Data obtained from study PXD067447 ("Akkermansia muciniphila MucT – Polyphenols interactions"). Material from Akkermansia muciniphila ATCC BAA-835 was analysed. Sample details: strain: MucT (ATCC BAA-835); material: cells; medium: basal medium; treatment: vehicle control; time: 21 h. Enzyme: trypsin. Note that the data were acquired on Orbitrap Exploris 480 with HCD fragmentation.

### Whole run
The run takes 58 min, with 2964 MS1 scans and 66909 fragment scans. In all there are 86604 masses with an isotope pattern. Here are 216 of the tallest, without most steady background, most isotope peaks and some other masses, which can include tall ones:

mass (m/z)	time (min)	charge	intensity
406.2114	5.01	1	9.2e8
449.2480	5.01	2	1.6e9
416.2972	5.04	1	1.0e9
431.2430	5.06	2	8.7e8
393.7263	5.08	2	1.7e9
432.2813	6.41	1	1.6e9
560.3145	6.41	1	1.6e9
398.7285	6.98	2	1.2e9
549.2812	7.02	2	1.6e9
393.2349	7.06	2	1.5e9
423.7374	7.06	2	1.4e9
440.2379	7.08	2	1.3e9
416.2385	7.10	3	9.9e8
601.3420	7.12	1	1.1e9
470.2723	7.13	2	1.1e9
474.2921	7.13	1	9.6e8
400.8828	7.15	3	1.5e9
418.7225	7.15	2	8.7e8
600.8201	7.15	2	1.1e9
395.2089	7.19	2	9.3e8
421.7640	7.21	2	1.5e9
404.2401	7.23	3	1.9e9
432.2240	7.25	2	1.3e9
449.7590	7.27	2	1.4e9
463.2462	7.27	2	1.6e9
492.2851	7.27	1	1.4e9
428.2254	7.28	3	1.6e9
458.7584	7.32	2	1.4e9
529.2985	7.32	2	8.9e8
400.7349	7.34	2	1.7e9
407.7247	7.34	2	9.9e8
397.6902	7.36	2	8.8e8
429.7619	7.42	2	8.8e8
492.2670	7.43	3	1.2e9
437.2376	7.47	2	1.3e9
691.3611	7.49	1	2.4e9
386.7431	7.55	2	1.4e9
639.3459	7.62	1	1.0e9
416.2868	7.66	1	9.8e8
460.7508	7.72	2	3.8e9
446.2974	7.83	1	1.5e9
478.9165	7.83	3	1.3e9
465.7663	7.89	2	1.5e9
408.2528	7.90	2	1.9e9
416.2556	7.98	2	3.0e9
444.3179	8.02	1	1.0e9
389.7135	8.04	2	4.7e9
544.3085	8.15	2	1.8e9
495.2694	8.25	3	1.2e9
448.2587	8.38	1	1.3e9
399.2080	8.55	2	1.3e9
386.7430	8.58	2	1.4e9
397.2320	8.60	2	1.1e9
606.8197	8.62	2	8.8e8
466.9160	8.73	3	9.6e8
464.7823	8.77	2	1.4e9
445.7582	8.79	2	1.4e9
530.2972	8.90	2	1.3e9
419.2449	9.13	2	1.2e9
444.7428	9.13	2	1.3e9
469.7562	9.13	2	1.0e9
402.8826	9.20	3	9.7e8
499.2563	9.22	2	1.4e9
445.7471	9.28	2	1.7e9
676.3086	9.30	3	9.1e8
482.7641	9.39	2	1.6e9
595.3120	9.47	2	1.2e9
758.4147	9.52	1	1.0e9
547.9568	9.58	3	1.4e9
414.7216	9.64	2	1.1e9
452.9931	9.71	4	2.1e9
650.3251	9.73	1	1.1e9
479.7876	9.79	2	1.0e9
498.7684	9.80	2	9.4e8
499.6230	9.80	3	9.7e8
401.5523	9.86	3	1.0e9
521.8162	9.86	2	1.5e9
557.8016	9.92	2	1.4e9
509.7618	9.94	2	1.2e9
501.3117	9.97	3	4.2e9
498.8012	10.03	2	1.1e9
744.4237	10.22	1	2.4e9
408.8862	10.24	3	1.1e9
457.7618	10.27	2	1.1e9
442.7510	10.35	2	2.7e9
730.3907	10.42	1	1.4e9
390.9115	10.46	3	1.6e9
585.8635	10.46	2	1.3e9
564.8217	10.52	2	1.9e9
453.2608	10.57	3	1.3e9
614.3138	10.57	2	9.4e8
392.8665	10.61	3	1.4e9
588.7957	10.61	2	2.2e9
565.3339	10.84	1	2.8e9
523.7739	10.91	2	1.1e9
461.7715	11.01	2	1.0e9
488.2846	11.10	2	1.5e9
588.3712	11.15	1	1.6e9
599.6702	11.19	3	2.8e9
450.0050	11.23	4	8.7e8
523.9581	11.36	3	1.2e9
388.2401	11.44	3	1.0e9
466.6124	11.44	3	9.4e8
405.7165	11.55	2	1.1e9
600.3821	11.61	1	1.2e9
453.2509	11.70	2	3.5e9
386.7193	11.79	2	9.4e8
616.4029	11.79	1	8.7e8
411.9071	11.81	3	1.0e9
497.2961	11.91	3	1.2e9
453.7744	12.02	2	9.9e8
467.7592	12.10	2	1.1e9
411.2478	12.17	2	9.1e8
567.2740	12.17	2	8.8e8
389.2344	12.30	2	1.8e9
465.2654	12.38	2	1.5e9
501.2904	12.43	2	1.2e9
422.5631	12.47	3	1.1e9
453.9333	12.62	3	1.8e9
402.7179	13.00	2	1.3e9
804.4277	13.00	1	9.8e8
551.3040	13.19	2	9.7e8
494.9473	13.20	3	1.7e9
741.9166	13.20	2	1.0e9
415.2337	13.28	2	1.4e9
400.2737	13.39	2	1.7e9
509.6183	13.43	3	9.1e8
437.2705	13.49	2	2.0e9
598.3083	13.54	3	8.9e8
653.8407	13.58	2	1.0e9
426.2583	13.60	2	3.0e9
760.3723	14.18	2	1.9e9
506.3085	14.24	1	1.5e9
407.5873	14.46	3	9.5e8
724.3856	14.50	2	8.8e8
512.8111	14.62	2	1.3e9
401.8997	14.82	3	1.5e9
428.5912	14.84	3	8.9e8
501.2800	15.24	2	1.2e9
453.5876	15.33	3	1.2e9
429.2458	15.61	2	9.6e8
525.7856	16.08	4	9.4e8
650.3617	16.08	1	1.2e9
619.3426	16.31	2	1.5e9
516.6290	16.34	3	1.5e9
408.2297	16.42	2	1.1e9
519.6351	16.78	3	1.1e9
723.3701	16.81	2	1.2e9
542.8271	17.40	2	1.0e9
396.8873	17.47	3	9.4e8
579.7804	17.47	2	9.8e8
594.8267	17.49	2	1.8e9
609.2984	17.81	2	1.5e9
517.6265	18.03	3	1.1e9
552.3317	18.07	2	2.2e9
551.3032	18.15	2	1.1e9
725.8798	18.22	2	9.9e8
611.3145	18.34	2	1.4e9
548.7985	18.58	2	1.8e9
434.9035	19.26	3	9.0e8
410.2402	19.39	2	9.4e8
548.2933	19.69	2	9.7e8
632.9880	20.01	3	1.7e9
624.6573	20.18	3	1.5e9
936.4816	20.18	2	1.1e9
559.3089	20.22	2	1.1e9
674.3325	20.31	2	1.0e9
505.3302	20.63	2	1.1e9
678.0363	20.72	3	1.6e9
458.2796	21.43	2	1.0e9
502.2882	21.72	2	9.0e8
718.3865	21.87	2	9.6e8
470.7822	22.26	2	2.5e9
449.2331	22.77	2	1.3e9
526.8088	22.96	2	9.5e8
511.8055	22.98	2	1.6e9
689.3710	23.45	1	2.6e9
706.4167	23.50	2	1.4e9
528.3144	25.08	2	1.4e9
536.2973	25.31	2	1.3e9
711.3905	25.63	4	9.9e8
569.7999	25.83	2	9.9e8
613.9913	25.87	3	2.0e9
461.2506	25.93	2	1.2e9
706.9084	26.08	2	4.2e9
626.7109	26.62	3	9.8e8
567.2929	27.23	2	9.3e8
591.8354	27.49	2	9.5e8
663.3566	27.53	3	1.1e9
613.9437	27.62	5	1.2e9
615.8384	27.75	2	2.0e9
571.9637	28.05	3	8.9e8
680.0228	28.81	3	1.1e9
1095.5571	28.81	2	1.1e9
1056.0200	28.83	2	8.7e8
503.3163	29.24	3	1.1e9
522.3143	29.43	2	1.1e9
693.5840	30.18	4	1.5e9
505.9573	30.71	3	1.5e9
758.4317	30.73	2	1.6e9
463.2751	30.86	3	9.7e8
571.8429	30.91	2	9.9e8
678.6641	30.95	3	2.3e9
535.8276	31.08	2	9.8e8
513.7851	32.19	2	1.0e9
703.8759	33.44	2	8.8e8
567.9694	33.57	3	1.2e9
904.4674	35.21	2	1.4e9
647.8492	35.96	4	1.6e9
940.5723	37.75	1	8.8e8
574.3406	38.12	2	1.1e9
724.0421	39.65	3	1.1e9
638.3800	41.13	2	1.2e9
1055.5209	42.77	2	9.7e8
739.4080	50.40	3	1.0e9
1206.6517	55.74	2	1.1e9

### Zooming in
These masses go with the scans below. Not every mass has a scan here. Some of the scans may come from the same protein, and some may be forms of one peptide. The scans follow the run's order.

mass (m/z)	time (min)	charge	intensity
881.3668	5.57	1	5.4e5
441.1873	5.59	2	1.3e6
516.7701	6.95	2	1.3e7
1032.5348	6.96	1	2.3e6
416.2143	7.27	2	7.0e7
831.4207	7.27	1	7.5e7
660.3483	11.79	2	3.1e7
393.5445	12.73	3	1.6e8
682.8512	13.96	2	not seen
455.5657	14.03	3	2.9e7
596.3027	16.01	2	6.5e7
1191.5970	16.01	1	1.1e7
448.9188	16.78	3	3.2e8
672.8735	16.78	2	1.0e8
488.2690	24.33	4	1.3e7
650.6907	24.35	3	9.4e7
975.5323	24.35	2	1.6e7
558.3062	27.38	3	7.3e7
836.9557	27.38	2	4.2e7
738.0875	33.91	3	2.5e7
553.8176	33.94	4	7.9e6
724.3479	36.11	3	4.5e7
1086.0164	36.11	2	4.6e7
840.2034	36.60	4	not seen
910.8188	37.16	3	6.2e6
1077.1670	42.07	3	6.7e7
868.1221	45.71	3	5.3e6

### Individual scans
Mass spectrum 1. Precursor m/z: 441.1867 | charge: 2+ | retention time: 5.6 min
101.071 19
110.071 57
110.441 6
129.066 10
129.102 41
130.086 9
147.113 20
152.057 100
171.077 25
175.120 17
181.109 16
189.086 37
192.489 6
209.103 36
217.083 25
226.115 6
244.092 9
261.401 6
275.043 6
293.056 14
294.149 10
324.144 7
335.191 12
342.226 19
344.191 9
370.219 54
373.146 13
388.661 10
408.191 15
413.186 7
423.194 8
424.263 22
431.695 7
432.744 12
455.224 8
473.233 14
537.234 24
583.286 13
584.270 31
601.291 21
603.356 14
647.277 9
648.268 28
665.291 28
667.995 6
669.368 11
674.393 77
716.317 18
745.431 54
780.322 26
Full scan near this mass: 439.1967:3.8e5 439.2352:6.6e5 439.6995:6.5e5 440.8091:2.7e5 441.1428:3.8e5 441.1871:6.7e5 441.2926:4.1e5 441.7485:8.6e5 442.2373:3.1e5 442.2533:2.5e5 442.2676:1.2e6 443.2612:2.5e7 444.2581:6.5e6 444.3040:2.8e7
Likeliest peptide: TDQENM(ox)K (99%)
Assigned peaks:
147.11: y1+
294.15: y2+
408.19: y3+
537.23: y4+
665.29: y5+
780.32: y6+
217.08: b2+
129.10: y1-H2O+
130.09: y1-NH3+
344.19: y3-CH4SO+
473.23: y4-CH4SO+
601.29: y5-CH4SO+
647.28: y5-H2O+
648.27: y5-NH3+
324.14: y5-H2O++
716.32: y6-CH4SO+
189.09: a2+
101.07: imm(Q)

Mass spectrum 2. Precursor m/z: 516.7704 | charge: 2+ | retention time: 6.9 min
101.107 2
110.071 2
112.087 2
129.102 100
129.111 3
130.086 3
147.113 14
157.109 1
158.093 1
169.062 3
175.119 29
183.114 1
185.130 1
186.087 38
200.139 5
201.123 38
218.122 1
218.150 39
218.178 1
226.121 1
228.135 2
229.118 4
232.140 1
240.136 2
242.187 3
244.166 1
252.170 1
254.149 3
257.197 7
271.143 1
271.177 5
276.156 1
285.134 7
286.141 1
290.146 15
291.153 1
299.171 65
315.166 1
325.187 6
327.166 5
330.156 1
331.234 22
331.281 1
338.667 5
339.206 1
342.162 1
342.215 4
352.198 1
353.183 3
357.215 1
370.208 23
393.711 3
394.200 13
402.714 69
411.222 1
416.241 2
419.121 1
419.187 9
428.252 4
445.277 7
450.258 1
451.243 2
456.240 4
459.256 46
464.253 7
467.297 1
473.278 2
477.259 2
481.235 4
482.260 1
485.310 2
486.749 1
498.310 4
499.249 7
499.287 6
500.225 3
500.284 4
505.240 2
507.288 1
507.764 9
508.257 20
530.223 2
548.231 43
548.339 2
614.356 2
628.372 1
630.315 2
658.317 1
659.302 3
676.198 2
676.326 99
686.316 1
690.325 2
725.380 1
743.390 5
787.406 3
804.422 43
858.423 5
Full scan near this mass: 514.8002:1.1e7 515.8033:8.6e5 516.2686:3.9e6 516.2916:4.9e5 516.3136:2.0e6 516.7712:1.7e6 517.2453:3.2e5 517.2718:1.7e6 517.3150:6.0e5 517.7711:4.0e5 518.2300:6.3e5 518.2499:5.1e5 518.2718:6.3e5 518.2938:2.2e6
Likeliest peptide: DIKKEEDR (99%)
Assigned peaks:
175.12: y1+
290.15: y2+
419.19: y3+
548.23: y4+
676.33: y5+
338.67: y5++
804.42: y6+
402.71: y6++
459.26: y7++
229.12: b2+
357.22: b3+
485.31: b4+
614.36: b5+
743.39: b6+
858.42: b7+
157.11: y1-H2O+
158.09: y1-NH3+
530.22: y4-H2O+
658.32: y5-H2O+
659.30: y5-NH3+
330.16: y5-NH3++
393.71: y6-H2O++
394.20: y6-NH3++
339.21: b3-H2O+
467.30: b4-H2O+
725.38: b6-H2O+
201.12: a2+
507.76: precursor-H2O++
508.26: precursor-NH3++
242.19: IK internal
257.20: KK internal
101.11: imm(K)
112.09: imm(R-NH3)

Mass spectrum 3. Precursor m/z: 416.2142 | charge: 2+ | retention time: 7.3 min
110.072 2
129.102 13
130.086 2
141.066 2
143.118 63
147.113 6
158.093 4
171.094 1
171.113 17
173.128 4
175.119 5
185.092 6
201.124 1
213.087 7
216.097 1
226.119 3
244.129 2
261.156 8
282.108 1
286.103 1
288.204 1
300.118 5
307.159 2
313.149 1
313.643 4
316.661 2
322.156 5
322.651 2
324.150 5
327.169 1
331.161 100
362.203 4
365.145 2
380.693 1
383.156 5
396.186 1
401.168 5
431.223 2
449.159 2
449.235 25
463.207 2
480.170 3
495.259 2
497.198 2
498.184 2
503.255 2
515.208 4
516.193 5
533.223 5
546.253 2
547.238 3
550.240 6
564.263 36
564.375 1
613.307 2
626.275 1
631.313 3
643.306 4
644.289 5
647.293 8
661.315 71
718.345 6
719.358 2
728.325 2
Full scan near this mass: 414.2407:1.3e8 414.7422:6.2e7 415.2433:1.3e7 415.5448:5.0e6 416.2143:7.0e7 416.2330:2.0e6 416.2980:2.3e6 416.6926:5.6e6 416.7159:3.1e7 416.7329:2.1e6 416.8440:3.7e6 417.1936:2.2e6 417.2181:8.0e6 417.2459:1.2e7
Likeliest peptide: AVPDSTNK (99%)
Assigned peaks:
147.11: y1+
261.16: y2+
362.20: y3+
449.24: y4+
564.26: y5+
661.32: y6+
331.16: y6++
380.69: y7++
171.11: b2+
129.10: y1-H2O+
130.09: y1-NH3+
244.13: y2-NH3+
431.22: y4-H2O+
546.25: y5-H2O+
547.24: y5-NH3+
643.31: y6-H2O+
644.29: y6-NH3+
322.16: y6-H2O++
322.65: y6-NH3++
143.12: a2+
185.09: PD-CO internal
213.09: PD internal
216.10: TN internal
282.11: PDS-H2O internal
300.12: PDS internal
401.17: PDST internal
515.21: PDSTN internal

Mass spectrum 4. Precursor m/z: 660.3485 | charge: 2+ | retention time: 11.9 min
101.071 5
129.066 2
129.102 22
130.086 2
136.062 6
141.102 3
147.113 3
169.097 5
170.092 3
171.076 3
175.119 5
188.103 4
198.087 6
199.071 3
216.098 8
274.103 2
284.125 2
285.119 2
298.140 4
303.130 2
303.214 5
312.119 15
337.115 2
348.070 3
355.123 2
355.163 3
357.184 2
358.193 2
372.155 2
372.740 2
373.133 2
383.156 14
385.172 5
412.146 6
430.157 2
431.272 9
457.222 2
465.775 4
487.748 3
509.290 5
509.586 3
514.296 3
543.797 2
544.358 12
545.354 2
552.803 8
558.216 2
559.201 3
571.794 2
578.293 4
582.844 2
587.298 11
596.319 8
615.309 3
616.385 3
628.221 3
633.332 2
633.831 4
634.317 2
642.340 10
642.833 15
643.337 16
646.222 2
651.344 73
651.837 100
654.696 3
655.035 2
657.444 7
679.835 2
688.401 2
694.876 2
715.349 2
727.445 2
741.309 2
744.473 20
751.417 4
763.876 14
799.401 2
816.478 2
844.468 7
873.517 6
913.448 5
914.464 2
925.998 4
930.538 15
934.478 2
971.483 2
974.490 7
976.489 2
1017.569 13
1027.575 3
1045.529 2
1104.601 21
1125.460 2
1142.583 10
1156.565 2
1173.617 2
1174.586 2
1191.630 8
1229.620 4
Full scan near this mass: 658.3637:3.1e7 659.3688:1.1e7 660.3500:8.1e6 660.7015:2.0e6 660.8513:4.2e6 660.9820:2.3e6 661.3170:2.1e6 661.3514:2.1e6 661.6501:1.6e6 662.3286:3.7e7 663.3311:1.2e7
Likeliest peptide: QSSSGESLLQRK (99%)
Assigned peaks:
147.11: y1+
303.21: y2+
431.27: y3+
544.36: y4+
657.44: y5+
744.47: y6+
372.74: y6++
873.52: y7+
930.54: y8+
465.78: y8++
1017.57: y9+
509.29: y9++
1104.60: y10+
552.80: y10++
1191.63: y11+
596.32: y11++
216.10: b2+
303.13: b3+
587.30: b11++
129.10: y1-H2O+
130.09: y1-NH3+
727.45: y6-NH3+
543.80: y10-H2O++
1173.62: y11-H2O+
198.09: b2-H2O+
199.07: b2-NH3+
285.12: b3-H2O+
372.16: b4-H2O+
373.13: b4-NH3+
430.16: b5-NH3+
558.22: b6-H2O+
559.20: b6-NH3+
1156.57: b11-NH3+
578.29: b11-H2O++
101.07: a1+
188.10: a2+
651.34: precursor-H2O++
651.84: precursor-NH3++
274.10: SGE internal

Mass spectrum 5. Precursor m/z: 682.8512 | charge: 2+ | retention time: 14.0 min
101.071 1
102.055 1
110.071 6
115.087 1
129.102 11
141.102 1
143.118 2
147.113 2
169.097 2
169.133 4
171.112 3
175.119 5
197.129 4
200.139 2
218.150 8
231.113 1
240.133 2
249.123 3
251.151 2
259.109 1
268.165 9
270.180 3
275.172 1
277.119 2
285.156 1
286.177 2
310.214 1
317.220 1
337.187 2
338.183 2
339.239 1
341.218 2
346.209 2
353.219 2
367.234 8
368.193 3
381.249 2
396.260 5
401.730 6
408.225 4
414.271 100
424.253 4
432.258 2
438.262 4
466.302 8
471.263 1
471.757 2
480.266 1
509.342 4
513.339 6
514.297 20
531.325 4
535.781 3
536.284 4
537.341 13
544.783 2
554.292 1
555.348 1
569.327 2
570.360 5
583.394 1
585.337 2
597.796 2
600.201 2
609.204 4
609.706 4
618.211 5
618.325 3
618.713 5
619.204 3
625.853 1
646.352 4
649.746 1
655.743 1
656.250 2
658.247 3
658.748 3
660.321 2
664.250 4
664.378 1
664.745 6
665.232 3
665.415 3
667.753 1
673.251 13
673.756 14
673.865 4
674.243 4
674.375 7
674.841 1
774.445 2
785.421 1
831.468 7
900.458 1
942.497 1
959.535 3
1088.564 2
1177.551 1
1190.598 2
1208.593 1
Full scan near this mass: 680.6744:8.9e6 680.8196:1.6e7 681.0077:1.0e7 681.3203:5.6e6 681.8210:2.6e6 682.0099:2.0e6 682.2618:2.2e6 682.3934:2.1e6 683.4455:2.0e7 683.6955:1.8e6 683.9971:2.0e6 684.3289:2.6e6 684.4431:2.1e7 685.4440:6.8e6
Likeliest peptide: EFEQGKDVGSIR (90%)
Assigned peaks:
175.12: y1+
432.26: y4+
531.33: y5+
646.35: y6+
774.45: y7+
831.47: y8+
959.54: y9+
480.27: y9++
1088.56: y10+
544.78: y10++
618.33: y11++
277.12: b2+
514.30: y5-NH3+
942.50: y9-NH3+
471.26: y9-H2O++
471.76: y9-NH3++
535.78: y10-H2O++
536.28: y10-NH3++
259.11: b2-H2O+
102.06: a1+
249.12: a2+
101.07: imm(Q)

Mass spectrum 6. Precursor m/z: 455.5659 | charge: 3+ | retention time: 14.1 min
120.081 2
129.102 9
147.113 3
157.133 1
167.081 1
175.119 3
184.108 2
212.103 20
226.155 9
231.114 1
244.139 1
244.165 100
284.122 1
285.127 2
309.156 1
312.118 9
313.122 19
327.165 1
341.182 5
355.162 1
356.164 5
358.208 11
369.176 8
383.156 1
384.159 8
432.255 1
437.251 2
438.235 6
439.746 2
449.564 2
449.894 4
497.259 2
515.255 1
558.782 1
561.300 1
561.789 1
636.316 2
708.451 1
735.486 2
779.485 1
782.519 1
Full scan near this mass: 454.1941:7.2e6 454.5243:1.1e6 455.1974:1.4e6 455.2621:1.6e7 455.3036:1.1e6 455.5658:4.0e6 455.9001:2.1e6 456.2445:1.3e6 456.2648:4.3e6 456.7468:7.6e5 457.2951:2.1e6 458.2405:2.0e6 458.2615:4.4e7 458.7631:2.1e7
Likeliest peptide: EFEQGKDVGSIR (60%)
Assigned peaks:
175.12: y1+
432.26: y4+
358.21: y3-NH3+
449.56: precursor-H2O+++
449.89: precursor-NH3+++
120.08: imm(F)

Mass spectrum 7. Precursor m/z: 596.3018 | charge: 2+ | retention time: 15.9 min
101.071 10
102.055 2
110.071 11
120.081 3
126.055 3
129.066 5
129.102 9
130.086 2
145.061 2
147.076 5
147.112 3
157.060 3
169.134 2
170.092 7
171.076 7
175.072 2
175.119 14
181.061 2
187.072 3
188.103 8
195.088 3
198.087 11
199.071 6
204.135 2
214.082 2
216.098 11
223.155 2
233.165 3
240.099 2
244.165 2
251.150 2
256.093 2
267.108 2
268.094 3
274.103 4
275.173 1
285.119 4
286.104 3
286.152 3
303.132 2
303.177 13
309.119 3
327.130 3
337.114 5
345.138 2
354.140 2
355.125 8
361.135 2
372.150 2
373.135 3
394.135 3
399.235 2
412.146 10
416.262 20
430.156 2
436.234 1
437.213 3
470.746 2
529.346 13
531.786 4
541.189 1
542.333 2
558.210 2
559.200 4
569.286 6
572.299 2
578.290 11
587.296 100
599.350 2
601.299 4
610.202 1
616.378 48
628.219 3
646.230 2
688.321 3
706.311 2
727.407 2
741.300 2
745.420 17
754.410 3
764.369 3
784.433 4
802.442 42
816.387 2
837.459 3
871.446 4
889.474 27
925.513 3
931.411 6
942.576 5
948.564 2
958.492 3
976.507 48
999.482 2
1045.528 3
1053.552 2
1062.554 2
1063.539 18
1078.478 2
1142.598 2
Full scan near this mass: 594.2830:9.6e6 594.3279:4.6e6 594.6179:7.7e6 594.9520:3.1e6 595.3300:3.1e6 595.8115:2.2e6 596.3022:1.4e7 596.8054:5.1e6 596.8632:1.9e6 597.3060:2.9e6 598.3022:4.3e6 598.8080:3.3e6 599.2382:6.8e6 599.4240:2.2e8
Against scan 4, this peptide measures about 128.09 Da lighter. Shared peaks include scan 4's b2+ and b3+. Moved by the same mass: scan 4's y2+ to 175.12 (y1+ here), y3+ to 303.18 (y2+ here), y4+ to 416.26 (y3+ here), y5+ to 529.35 (y4+ here), y6+ to 616.38 (y5+ here).
Likeliest peptide: QSSSGESLLQR (99%)
Assigned peaks:
175.12: y1+
303.18: y2+
416.26: y3+
529.35: y4+
616.38: y5+
745.42: y6+
802.44: y7+
889.47: y8+
976.51: y9+
1063.54: y10+
216.10: b2+
303.13: b3+
286.15: y2-NH3+
399.24: y3-NH3+
599.35: y5-NH3+
727.41: y6-H2O+
784.43: y7-H2O+
436.23: y8-H2O++
958.49: y9-H2O+
1045.53: y10-H2O+
198.09: b2-H2O+
199.07: b2-NH3+
285.12: b3-H2O+
286.10: b3-NH3+
372.15: b4-H2O+
373.14: b4-NH3+
430.16: b5-NH3+
558.21: b6-H2O+
559.20: b6-NH3+
646.23: b7-NH3+
999.48: b10-H2O+
101.07: a1+
188.10: a2+
587.30: precursor-H2O++
145.06: SG internal
147.08: SS-CO internal
157.06: SS-H2O internal
175.07: SS internal
187.07: GE internal
256.09: SGE-H2O internal
274.10: SGE internal
361.14: SSGE internal
102.06: imm(E)

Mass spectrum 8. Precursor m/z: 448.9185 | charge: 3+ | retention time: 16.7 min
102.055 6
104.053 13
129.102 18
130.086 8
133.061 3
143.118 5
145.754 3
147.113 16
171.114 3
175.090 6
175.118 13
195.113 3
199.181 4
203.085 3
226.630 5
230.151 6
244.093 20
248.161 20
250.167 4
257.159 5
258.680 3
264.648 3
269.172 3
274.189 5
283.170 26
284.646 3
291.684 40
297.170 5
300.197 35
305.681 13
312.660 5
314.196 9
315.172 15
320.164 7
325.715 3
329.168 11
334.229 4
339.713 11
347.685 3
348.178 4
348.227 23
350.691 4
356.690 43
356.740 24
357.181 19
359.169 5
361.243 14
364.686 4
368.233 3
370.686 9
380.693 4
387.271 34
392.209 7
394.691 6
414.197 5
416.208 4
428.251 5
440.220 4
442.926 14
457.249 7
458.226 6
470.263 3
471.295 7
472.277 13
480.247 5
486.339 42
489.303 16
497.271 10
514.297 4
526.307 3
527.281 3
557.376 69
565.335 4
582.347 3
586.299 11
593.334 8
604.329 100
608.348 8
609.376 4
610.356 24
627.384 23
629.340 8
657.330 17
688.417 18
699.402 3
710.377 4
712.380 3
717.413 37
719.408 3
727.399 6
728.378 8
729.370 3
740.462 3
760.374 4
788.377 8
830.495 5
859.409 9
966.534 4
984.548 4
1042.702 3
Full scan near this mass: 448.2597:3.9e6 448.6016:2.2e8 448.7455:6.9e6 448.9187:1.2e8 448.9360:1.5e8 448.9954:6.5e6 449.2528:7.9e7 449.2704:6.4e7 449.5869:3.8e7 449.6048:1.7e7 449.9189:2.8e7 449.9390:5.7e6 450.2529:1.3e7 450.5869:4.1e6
Likeliest peptide: GRKDEAMAVLVR (99%)
Assigned peaks:
175.12: y1+
274.19: y2+
387.27: y3+
486.34: y4+
557.38: y5+
688.42: y6+
457.25: b4+
586.30: b5+
657.33: b6+
329.17: b6++
788.38: b7+
394.69: b7++
859.41: b8+
257.16: y2-NH3+
440.22: b4-NH3+
284.65: b5-H2O++
320.16: b6-H2O++
527.28: b10-H2O++
629.34: a6+
760.37: a7+
102.06: imm(E)
104.05: imm(M)
Apparently also in the isolation window: KKEQLIDQLTK/3 at m/z 448.60, with y1+ 147.11, y2+ 248.16, y3+ 361.24, y4+ 489.30, b4+ 514.30, y5+ 604.33, b5+ 627.38, y6+ 717.41, b6+ 740.46, y7+ 830.50

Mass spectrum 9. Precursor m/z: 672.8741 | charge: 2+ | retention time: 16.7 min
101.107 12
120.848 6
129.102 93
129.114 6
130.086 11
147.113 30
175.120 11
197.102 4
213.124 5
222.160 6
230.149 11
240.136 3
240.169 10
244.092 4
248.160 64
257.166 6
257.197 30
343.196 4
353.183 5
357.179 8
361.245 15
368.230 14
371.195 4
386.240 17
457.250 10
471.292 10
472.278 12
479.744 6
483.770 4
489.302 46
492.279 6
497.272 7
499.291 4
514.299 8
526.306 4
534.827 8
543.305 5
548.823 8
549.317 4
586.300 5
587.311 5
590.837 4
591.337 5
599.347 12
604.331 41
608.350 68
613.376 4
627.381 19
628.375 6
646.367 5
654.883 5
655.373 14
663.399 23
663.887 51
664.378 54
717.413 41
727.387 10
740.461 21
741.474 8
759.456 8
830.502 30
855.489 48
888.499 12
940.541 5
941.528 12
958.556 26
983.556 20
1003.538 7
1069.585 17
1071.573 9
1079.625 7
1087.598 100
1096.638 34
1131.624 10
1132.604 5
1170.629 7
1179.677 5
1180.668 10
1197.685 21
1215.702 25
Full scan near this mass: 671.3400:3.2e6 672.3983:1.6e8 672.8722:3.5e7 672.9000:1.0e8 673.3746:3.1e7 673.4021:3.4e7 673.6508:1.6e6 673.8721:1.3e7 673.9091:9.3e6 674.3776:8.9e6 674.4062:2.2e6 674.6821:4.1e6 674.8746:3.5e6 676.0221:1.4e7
Same neutral mass as scan 8, at another charge and at about the same time. Shared peaks include that scan's b4+, b5+ and y1+.
Likeliest peptide: GRKDEAMAVLVR (90%)
Assigned peaks:
175.12: y1+
759.46: y7+
888.50: y8+
1003.54: y9+
1131.62: y10+
457.25: b4+
586.30: b5+
479.74: b9++
1071.57: b10+
1170.63: b11+
257.17: y2-NH3+
197.10: b2-NH3+
101.11: imm(K)
129.11: imm(R)
Apparently also in the isolation window: KKEQLIDQLTK/2 at m/z 672.40, with y1+ 147.11, y2+ 248.16, b2+ 257.20, y3+ 361.25, b3+ 386.24, y4+ 489.30, b4+ 514.30, y5+ 604.33, b5+ 627.38, y6+ 717.41, y7+ 830.50, y8+ 958.56, b8+ 983.56, y9+ 1087.60, b9+ 1096.64, b10+ 1197.69, y10+ 1215.70

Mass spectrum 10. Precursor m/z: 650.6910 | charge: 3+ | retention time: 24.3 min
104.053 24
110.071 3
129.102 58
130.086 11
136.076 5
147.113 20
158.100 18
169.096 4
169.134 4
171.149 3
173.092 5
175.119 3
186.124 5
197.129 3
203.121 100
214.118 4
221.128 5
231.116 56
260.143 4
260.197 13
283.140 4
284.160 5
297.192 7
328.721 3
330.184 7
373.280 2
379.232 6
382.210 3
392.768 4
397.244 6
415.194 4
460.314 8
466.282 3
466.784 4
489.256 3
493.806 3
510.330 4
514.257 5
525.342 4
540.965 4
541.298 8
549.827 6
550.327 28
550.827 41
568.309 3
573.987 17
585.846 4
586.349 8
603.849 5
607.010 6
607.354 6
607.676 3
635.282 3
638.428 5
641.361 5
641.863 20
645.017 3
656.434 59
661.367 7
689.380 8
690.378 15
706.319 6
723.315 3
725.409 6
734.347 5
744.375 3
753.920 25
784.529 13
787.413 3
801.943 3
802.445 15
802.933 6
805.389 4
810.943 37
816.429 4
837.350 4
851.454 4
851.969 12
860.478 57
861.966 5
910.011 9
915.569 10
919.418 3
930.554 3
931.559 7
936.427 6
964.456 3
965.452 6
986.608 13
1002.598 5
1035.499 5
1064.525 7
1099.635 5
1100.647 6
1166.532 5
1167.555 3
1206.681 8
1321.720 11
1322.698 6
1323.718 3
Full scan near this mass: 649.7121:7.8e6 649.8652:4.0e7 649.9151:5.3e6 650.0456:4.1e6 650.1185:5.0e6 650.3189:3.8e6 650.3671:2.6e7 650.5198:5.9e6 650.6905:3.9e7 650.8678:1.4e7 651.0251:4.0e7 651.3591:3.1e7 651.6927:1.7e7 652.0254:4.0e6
Likeliest peptide: MVVNGKDGYAMKPVSILK (99%)
Assigned peaks:
147.11: y1+
260.20: y2+
373.28: y3+
460.31: y4+
656.43: y6+
328.72: y6++
784.53: y7+
392.77: y7++
915.57: y8+
986.61: y9+
493.81: y9++
1206.68: y11+
603.85: y11++
1321.72: y12+
661.37: y12++
725.41: y13++
753.92: y14++
810.94: y15++
540.97: y15+++
860.48: y16++
573.99: y16+++
910.01: y17++
607.01: y17+++
231.12: b2+
330.18: b3+
744.38: b7+
964.46: b9+
1035.50: b10+
1166.53: b11+
129.10: y1-H2O+
130.09: y1-NH3+
638.43: y6-H2O+
801.94: y15-H2O++
851.97: y16-NH3++
203.12: a2+
645.02: precursor-NH3+++
169.13: PV-CO internal
186.12: GK internal
197.13: PV internal
214.12: VN internal
260.14: MK internal
284.16: PVS internal
397.24: PVSI internal
415.19: NGKD internal
510.33: PVSIL internal
104.05: imm(M)
136.08: imm(Y)
541.30: y15+++ isotope

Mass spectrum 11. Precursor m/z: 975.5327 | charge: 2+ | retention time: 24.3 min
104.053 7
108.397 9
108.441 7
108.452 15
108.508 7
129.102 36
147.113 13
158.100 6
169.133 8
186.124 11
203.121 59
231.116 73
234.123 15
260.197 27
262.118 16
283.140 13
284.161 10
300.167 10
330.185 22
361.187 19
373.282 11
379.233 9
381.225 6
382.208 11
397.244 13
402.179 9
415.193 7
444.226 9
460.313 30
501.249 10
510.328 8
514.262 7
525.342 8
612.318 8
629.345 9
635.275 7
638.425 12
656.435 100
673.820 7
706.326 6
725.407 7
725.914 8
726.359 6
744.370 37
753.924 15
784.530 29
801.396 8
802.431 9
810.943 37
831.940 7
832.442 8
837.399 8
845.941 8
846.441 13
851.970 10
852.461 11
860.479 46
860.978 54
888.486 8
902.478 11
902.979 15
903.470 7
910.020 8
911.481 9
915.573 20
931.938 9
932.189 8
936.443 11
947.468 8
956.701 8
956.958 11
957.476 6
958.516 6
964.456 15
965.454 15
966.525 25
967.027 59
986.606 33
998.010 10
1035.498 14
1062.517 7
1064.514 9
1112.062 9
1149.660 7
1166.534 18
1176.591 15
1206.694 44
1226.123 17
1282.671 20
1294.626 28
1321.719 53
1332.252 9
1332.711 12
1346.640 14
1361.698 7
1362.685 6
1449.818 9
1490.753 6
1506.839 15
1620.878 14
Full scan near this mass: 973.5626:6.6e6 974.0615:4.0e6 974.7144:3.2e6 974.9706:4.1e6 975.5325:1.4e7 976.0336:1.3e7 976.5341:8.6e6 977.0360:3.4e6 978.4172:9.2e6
Same neutral mass as scan 10, at another charge and at about the same time. The peaks in common include that scan's y9+, y11+, y12+, y13++, y14++, y15++, y16++ and y17++.
Likeliest peptide: MVVNGKDGYAMKPVSILK (99%)
Assigned peaks:
147.11: y1+
260.20: y2+
373.28: y3+
460.31: y4+
656.44: y6+
784.53: y7+
915.57: y8+
986.61: y9+
1149.66: y10+
1206.69: y11+
1321.72: y12+
1449.82: y13+
725.41: y13++
1506.84: y14+
753.92: y14++
1620.88: y15+
810.94: y15++
860.48: y16++
910.02: y17++
231.12: b2+
330.19: b3+
444.23: b4+
501.25: b5+
629.35: b6+
744.37: b7+
801.40: b8+
964.46: b9+
1035.50: b10+
1166.53: b11+
1294.63: b12+
1490.75: b14+
845.94: b16++
902.48: b17++
129.10: y1-H2O+
638.43: y6-H2O+
802.43: y15-NH3++
851.97: y16-NH3++
612.32: b6-NH3+
726.36: b7-H2O+
203.12: a2+
966.53: precursor-H2O++
967.03: precursor-NH3++
186.12: GK internal
284.16: PVS internal
300.17: NGK internal
397.24: PVSI internal
415.19: NGKD internal
510.33: PVSIL internal
104.05: imm(M)
725.91: y13++ isotope
846.44: b16++ isotope
860.98: y16++ isotope
902.98: b17++ isotope
965.45: b9+ isotope

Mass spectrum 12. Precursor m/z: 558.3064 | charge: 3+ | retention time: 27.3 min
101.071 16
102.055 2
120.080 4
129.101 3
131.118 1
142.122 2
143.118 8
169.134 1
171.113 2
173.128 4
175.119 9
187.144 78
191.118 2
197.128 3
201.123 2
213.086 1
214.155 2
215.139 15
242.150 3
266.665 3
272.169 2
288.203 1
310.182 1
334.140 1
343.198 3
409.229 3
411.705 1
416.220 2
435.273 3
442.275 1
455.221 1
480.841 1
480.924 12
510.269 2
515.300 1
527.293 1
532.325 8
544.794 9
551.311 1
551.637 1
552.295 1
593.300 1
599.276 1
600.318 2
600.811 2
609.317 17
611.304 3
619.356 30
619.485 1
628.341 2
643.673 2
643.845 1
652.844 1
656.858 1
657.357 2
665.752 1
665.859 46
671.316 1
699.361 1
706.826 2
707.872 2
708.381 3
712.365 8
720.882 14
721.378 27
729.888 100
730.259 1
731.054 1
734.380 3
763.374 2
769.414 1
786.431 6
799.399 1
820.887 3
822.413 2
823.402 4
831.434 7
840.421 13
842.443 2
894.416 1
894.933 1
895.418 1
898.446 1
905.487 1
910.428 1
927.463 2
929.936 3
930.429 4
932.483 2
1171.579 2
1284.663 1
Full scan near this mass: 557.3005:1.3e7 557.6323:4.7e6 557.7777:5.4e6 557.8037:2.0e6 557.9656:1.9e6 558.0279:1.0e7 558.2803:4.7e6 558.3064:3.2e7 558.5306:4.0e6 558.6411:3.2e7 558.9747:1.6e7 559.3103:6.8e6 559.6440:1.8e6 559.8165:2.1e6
Likeliest peptide: TLQLERTPDSPFIR (99%)
Assigned peaks:
175.12: y1+
288.20: y2+
435.27: y3+
532.33: y4+
266.67: y4++
619.36: y5+
310.18: y5++
734.38: y6+
831.43: y7+
416.22: y7++
932.48: y8+
544.79: y9++
609.32: y10++
665.86: y11++
729.89: y12++
786.43: y13++
215.14: b2+
343.20: b3+
515.30: y4-NH3+
656.86: y11-H2O++
720.88: y12-H2O++
721.38: y12-NH3++
197.13: b2-H2O+
611.30: b11-NH3++
187.14: a2+
213.09: PD internal
214.16: LQ-CO internal
242.15: LQ internal
527.29: QLER internal
101.07: imm(Q)
102.06: imm(E)
120.08: imm(F)
657.36: y11-H2O++ isotope

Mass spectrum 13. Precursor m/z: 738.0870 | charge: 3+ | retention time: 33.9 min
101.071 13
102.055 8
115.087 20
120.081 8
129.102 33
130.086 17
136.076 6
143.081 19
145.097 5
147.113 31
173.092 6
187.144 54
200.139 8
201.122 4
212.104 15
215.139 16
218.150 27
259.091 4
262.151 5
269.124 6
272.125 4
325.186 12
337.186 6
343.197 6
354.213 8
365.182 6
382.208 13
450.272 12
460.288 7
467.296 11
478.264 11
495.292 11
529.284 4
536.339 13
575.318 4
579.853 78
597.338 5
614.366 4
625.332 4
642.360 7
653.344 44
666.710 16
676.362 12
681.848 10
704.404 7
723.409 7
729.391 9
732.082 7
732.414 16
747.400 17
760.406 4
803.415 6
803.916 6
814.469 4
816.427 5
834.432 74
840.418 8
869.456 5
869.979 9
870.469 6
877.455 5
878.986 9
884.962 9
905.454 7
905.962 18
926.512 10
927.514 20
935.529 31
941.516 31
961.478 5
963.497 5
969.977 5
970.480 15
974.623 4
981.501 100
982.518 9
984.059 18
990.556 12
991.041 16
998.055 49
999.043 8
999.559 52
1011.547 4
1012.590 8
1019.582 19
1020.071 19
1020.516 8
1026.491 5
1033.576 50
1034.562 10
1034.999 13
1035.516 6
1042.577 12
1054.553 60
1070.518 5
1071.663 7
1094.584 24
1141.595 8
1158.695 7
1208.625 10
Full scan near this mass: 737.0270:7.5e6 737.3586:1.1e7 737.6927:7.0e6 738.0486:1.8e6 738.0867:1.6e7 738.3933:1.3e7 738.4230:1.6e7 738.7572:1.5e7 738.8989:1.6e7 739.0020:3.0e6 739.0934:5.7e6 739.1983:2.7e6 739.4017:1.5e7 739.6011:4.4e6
Against scan 12, this peptide measures about 539.34 Da heavier. The peaks in common include scan 12's b2+ and b3+. Shifted by that mass, divided by the ion's charge: that scan's y3+ to 974.62 (y8+ here), y4+ to 1071.66 (y9+ here), y4++ to 536.34 (y9++ here), y5+ to 1158.70 (y10+ here), y5++ to 579.85 (y10++ here).
Likeliest peptide: TLQLERTPDSPFIRNLLAK (99%)
Assigned peaks:
147.11: y1+
218.15: y2+
974.62: y8+
1071.66: y9+
536.34: y9++
1158.70: y10+
579.85: y10++
814.47: y14++
878.99: y15++
935.53: y16++
999.56: y17++
666.71: y17+++
704.40: y18+++
215.14: b2+
343.20: b3+
1054.55: b9+
1141.60: b10+
884.96: b15++
941.52: b16++
998.06: b17++
1033.58: b18++
129.10: y1-H2O+
130.09: y1-NH3+
200.14: y2-H2O+
201.12: y2-NH3+
869.98: y15-H2O++
870.47: y15-NH3++
990.56: y17-H2O++
991.04: y17-NH3++
325.19: b3-H2O+
723.41: b6-H2O+
187.14: a2+
732.08: precursor-H2O+++
732.41: precursor-NH3+++
101.07: imm(Q)
102.06: imm(E)
120.08: imm(F)
Apparently also in the isolation window: LGPNLFSATDVVSR/2 at m/z 738.40, with y2+ 262.15, b4+ 382.21, y4+ 460.29, b5+ 495.29, y5+ 575.32, b6+ 642.36, y6+ 676.36, b7+ 729.39, y7+ 747.40, y8+ 834.43, y9+ 981.50, y10+ 1094.58, y11+ 1208.63

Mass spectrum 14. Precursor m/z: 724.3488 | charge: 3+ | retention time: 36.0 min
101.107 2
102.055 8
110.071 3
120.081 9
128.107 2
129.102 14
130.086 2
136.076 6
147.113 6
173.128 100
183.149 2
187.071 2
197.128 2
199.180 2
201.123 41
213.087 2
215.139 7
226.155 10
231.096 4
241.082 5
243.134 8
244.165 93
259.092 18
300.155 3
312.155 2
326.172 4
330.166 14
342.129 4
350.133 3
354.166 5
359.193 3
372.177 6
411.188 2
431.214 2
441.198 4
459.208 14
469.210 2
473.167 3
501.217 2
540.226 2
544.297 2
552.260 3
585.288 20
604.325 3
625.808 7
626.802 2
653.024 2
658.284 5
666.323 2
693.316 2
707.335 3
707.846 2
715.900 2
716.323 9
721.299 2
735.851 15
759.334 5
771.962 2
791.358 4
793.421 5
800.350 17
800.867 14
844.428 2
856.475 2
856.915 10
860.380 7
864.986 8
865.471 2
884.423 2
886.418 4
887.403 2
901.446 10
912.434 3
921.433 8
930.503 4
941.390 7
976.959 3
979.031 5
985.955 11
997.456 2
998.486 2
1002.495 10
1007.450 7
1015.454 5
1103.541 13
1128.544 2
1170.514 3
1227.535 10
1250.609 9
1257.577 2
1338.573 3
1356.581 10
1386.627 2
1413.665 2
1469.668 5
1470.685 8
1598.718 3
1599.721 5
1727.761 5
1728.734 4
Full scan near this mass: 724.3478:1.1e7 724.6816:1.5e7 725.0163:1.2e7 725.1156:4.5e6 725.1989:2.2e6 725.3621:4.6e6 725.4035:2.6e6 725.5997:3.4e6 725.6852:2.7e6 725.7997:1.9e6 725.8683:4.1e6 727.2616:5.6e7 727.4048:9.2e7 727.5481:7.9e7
Likeliest peptide: SLEEIEGYFTTGKMPEDPK (99%)
Assigned peaks:
147.11: y1+
244.17: y2+
359.19: y3+
585.29: y5+
716.32: y6+
844.43: y7+
901.45: y8+
1002.50: y9+
1103.54: y10+
1250.61: y11+
625.81: y11++
1413.67: y12+
707.34: y12++
1470.69: y13+
735.85: y13++
1599.72: y14+
856.92: y15++
985.96: y17++
201.12: b2+
330.17: b3+
459.21: b4+
129.10: y1-H2O+
130.09: y1-NH3+
226.16: y2-H2O+
884.42: y8-NH3+
791.36: y14-H2O++
912.43: y16-H2O++
976.96: y17-H2O++
312.16: b3-H2O+
441.20: b4-H2O+
173.13: a2+
431.21: a4+
187.07: EG internal
213.09: DP internal
215.14: LE-CO internal
231.10: EE-CO internal
241.08: EE-H2O internal
243.13: LE internal
259.09: EE internal
300.16: IEG internal
342.13: PED internal
350.13: EGY internal
354.17: LEE-H2O internal
372.18: LEE internal
469.21: GYFT internal
473.17: MPED internal
501.22: EEIE internal
101.11: imm(K)
102.06: imm(E)
120.08: imm(F)
136.08: imm(Y)

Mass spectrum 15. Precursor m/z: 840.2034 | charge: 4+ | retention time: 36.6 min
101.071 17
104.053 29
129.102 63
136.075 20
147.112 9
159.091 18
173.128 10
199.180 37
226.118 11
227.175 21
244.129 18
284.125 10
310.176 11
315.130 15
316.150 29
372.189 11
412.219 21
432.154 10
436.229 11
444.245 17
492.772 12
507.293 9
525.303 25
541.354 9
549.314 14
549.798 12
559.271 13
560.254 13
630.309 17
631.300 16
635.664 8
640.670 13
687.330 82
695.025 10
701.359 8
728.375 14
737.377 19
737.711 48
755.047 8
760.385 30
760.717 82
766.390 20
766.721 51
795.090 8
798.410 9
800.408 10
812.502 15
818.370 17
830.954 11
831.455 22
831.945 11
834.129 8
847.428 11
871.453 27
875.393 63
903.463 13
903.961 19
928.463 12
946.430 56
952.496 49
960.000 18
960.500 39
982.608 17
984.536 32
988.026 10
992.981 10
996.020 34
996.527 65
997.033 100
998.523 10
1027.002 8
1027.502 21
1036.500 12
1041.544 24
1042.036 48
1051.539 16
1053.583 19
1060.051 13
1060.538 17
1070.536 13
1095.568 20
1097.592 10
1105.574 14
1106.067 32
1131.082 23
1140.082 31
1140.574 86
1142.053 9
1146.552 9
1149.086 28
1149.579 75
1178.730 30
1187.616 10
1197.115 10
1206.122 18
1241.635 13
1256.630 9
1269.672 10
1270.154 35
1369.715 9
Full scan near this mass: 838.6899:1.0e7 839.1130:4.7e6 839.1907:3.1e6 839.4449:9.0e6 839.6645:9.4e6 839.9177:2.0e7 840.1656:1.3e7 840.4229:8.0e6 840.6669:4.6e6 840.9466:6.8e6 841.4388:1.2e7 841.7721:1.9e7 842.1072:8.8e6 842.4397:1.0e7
Likeliest peptide: KDVTADVAALLAAQSPSVQKEFEQGKDVGSIR (90%)
Assigned peaks:
903.96: y16++
952.50: y17++
996.02: y18++
1060.05: y19++
1095.57: y20++
1131.08: y21++
1187.62: y22++
244.13: b2+
444.25: b4+
630.31: b6+
800.41: b8+
871.45: b9+
436.23: b9++
984.54: b10+
492.77: b10++
549.31: b11++
1051.54: y19-NH3++
226.12: b2-H2O+
101.07: imm(Q)
996.53: y18++ isotope
997.03: y18++ 2nd isotope
Apparently also in the isolation window: LLEEAQKDVWHRWNLYQSIAGMGADKPAE/4 at m/z 839.67, with b2+ 227.18, y3+ 316.15, y5+ 559.27, y7+ 687.33, y8+ 818.37, y9+ 875.39, y10+ 946.43, y12+ 1146.55

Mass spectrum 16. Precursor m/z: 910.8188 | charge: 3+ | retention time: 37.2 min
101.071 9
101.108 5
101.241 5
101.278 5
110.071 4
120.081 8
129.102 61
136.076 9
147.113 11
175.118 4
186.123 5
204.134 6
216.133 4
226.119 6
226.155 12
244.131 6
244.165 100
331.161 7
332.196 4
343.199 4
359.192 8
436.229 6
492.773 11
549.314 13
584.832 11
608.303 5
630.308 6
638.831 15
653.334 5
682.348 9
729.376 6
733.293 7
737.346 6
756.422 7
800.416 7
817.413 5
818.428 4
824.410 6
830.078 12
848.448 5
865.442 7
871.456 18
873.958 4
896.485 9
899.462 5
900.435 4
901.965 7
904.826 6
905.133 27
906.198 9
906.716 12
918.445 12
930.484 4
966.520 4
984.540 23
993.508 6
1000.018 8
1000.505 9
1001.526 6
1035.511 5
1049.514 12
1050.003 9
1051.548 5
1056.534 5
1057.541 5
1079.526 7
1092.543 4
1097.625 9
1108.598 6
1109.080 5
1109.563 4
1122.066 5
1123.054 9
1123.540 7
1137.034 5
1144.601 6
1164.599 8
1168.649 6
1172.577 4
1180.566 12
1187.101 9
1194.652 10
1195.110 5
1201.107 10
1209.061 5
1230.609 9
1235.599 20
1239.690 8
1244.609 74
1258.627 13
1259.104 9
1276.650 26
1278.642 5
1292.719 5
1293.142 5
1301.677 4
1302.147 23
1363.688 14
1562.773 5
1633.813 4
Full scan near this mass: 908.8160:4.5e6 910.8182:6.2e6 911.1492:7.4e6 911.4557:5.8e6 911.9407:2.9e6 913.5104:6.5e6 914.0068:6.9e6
Against scan 15, the neutral mass is about 627.35 Da lighter. The peaks in common include that scan's b2+, b6+, b8+, b9+, b9++, b10+, b10++ and b11++. Moved by the same mass, divided by the ion's charge: scan 15's y17++ to 638.83 (y11++ here), y18++ to 682.35 (y12++ here), y21++ to 817.41 (y15++ here), y22++ to 873.96 (y16++ here).
Likeliest peptide: KDVTADVAALLAAQSPSVQKEFEQGK (99%)
Assigned peaks:
147.11: y1+
204.13: y2+
332.20: y3+
608.30: y5+
737.35: y6+
865.44: y7+
993.51: y8+
1276.65: y11+
638.83: y11++
1363.69: y12+
682.35: y12++
1562.77: y14+
1633.81: y15+
817.41: y15++
873.96: y16++
930.48: y17++
1001.53: y19++
1108.60: y21++
1301.68: y25++
244.13: b2+
343.20: b3+
630.31: b6+
729.38: b7+
800.42: b8+
871.46: b9+
436.23: b9++
984.54: b10+
492.77: b10++
1097.63: b11+
549.31: b11++
1168.65: b12+
584.83: b12++
1239.69: b13+
129.10: y1-H2O+
186.12: y2-H2O+
1258.63: y11-H2O+
1293.14: y25-NH3++
226.12: b2-H2O+
966.52: b10-H2O+
101.11: a1+
216.13: a2+
904.83: precursor-H2O+++
905.13: precursor-NH3+++
101.07: imm(Q)
120.08: imm(F)

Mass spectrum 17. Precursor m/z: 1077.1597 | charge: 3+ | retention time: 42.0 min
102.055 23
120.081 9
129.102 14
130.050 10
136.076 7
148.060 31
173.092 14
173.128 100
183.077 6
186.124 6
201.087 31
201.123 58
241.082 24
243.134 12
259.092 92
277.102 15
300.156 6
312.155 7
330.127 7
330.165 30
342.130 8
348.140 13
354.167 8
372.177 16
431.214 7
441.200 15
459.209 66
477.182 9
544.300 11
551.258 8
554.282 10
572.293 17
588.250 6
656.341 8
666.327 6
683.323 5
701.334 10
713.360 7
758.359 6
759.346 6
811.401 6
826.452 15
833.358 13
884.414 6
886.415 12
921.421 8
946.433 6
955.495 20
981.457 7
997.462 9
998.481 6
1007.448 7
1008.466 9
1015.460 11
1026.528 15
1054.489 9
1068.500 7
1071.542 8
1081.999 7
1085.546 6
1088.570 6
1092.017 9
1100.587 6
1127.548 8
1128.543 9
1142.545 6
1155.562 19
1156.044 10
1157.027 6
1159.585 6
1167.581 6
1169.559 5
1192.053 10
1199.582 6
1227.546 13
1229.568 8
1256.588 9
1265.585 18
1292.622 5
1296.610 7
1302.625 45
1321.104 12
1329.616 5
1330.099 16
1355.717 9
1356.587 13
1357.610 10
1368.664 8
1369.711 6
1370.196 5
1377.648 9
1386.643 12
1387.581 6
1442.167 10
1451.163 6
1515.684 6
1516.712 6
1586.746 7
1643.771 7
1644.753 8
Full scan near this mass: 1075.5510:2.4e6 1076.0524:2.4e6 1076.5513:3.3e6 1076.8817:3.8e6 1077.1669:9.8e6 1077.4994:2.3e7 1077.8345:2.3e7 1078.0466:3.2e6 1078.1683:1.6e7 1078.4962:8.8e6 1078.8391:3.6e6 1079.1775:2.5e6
Relative to scan 14, the neutral mass is about 1058.43 Da heavier. Shared peaks include that scan's b2+, b3+ and b4+. Moved by the same mass: that scan's y2+ to 1302.63 (y12+ here).
Likeliest peptide: SLEEIEGYFTTGKMPEDPKMIGEGIEAEE (90%)
Assigned peaks:
148.06: y1+
277.10: y2+
348.14: y3+
477.18: y4+
833.36: y8+
946.43: y9+
1302.63: y12+
1643.77: y15+
1329.62: y24++
201.12: b2+
330.17: b3+
459.21: b4+
572.29: b5+
701.33: b6+
758.36: b7+
921.42: b8+
1068.50: b9+
1586.75: b14+
1142.55: b20++
130.05: y1-H2O+
259.09: y2-H2O+
330.13: y3-H2O+
1227.55: y22-H2O++
1256.59: y23-NH3++
1321.10: y24-NH3++
1377.65: y25-NH3++
1442.17: y26-NH3++
312.16: b3-H2O+
441.20: b4-H2O+
554.28: b5-H2O+
683.32: b6-H2O+
1368.66: b25-NH3++
173.13: a2+
431.21: a4+
544.30: a5+
173.09: EA-CO internal
183.08: EA-H2O internal
186.12: GK internal
201.09: EA internal
243.13: LE internal
300.16: IEG internal
342.13: PED internal
354.17: LEE-H2O internal
372.18: LEE internal
656.34: PKMIGE internal
102.06: imm(E)
120.08: imm(F)
136.08: imm(Y)

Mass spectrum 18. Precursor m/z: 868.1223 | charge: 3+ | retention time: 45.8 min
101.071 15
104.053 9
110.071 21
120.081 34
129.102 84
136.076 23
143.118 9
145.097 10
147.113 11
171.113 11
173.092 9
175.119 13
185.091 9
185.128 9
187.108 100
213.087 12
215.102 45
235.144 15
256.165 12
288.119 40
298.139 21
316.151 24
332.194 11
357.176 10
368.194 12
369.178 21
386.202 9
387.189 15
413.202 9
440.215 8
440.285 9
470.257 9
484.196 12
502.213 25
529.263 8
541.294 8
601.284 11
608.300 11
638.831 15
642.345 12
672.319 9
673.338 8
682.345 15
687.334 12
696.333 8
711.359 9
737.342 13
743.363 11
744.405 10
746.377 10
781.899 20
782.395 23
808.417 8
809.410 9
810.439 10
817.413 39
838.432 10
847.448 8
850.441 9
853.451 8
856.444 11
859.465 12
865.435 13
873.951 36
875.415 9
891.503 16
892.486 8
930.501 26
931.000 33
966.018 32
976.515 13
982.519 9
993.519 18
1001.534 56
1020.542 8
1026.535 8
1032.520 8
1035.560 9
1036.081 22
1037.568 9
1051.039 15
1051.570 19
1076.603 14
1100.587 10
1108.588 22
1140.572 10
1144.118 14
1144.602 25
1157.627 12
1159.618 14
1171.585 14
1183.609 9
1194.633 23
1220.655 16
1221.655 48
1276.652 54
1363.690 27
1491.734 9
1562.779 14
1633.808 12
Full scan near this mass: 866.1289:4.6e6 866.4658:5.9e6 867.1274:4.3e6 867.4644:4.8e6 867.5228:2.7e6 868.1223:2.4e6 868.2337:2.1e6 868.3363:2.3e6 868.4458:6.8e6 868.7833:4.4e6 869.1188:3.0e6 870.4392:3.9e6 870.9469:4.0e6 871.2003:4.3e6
Relative to scan 16, this peptide measures about 128.09 Da lighter. The peaks in common include scan 16's y12++, y14+, y15+, y15++, y16++, y17++, y19++ and y21++. Shifted by that mass: scan 16's b6+ to 502.21 (b5+ here), b7+ to 601.28 (b6+ here), b8+ to 672.32 (b7+ here), b9+ to 743.36 (b8+ here), b10+ to 856.44 (b9+ here).
Likeliest peptide: DVTADVAALLAAQSPSVQKEFEQGK (99%)
Assigned peaks:
147.11: y1+
332.19: y3+
608.30: y5+
737.34: y6+
369.18: y6++
865.44: y7+
993.52: y8+
1276.65: y11+
638.83: y11++
1363.69: y12+
682.35: y12++
1491.73: y13+
746.38: y13++
1562.78: y14+
781.90: y14++
1633.81: y15+
817.41: y15++
873.95: y16++
930.50: y17++
966.02: y18++
1001.53: y19++
1108.59: y21++
1144.12: y22++
1194.63: y23++
215.10: b2+
316.15: b3+
387.19: b4+
502.21: b5+
601.28: b6+
672.32: b7+
743.36: b8+
856.44: b9+
129.10: y1-H2O+
673.34: y12-H2O++
808.42: y15-H2O++
298.14: b3-H2O+
484.20: b5-H2O+
838.43: b9-H2O+
1221.66: b13-H2O+
187.11: a2+
143.12: VA-CO internal
145.10: TA-CO internal
171.11: VA internal
173.09: TA internal
185.09: SP internal
185.13: AL internal
256.17: AAL internal
288.12: TAD internal
357.18: ADVA internal
368.19: QKE-H2O internal
386.20: QKE internal
101.07: imm(Q)
120.08: imm(F)
782.40: y14++ isotope
931.00: y17++ isotope

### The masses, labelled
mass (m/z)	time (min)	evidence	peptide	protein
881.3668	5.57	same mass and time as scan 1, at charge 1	TDQENM(ox)K	General substrate transporter (B2UNE5)
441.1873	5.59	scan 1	TDQENM(ox)K	General substrate transporter (B2UNE5)
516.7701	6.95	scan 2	DIKKEEDR	General substrate transporter (B2UNE5)
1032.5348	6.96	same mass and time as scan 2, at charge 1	DIKKEEDR	General substrate transporter (B2UNE5)
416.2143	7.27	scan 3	AVPDSTNK	General substrate transporter (B2UNE5)
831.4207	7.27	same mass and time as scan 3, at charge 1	AVPDSTNK	General substrate transporter (B2UNE5)
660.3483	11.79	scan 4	QSSSGESLLQRK	General substrate transporter (B2UNE5)
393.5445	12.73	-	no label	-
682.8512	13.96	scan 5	EFEQGKDVGSIR	General substrate transporter (B2UNE5)
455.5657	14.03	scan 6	EFEQGKDVGSIR (uncertain)	General substrate transporter (B2UNE5), if the peptide is right
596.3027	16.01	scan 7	QSSSGESLLQR	General substrate transporter (B2UNE5)
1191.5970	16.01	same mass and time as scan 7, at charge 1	QSSSGESLLQR	General substrate transporter (B2UNE5)
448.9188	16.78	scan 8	GRKDEAMAVLVR	General substrate transporter (B2UNE5)
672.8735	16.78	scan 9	GRKDEAMAVLVR	General substrate transporter (B2UNE5)
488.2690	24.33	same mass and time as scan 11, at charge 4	MVVNGKDGYAMKPVSILK	General substrate transporter (B2UNE5)
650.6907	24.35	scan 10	MVVNGKDGYAMKPVSILK	General substrate transporter (B2UNE5)
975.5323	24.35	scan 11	MVVNGKDGYAMKPVSILK	General substrate transporter (B2UNE5)
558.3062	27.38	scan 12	TLQLERTPDSPFIR	General substrate transporter (B2UNE5)
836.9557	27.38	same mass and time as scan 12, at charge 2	TLQLERTPDSPFIR	General substrate transporter (B2UNE5)
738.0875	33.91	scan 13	TLQLERTPDSPFIRNLLAK	General substrate transporter (B2UNE5)
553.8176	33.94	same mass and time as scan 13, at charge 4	TLQLERTPDSPFIRNLLAK	General substrate transporter (B2UNE5)
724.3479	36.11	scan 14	SLEEIEGYFTTGKMPEDPK	General substrate transporter (B2UNE5)
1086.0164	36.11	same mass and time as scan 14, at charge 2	SLEEIEGYFTTGKMPEDPK	General substrate transporter (B2UNE5)
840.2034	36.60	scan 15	KDVTADVAALLAAQSPSVQKEFEQGKDVGSIR	General substrate transporter (B2UNE5)
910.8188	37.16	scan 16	KDVTADVAALLAAQSPSVQKEFEQGK	General substrate transporter (B2UNE5)
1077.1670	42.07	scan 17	SLEEIEGYFTTGKMPEDPKMIGEGIEAEE	General substrate transporter (B2UNE5)
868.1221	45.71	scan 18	DVTADVAALLAAQSPSVQKEFEQGK	General substrate transporter (B2UNE5)

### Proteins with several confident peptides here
- Scans 1, 2, 3, 4, 5, 7, 8, 9, 10, 11, 12, 13, 14, 15, 16, 17 and 18: 15 peptides of General substrate transporter (Amuc_0419, B2UNE5). These scans cover residues 2-8, 226-237, 268-279, 377-427, 478-485, 493-518 and 625-653 of its 653 residues. Scan 6 may belong here too.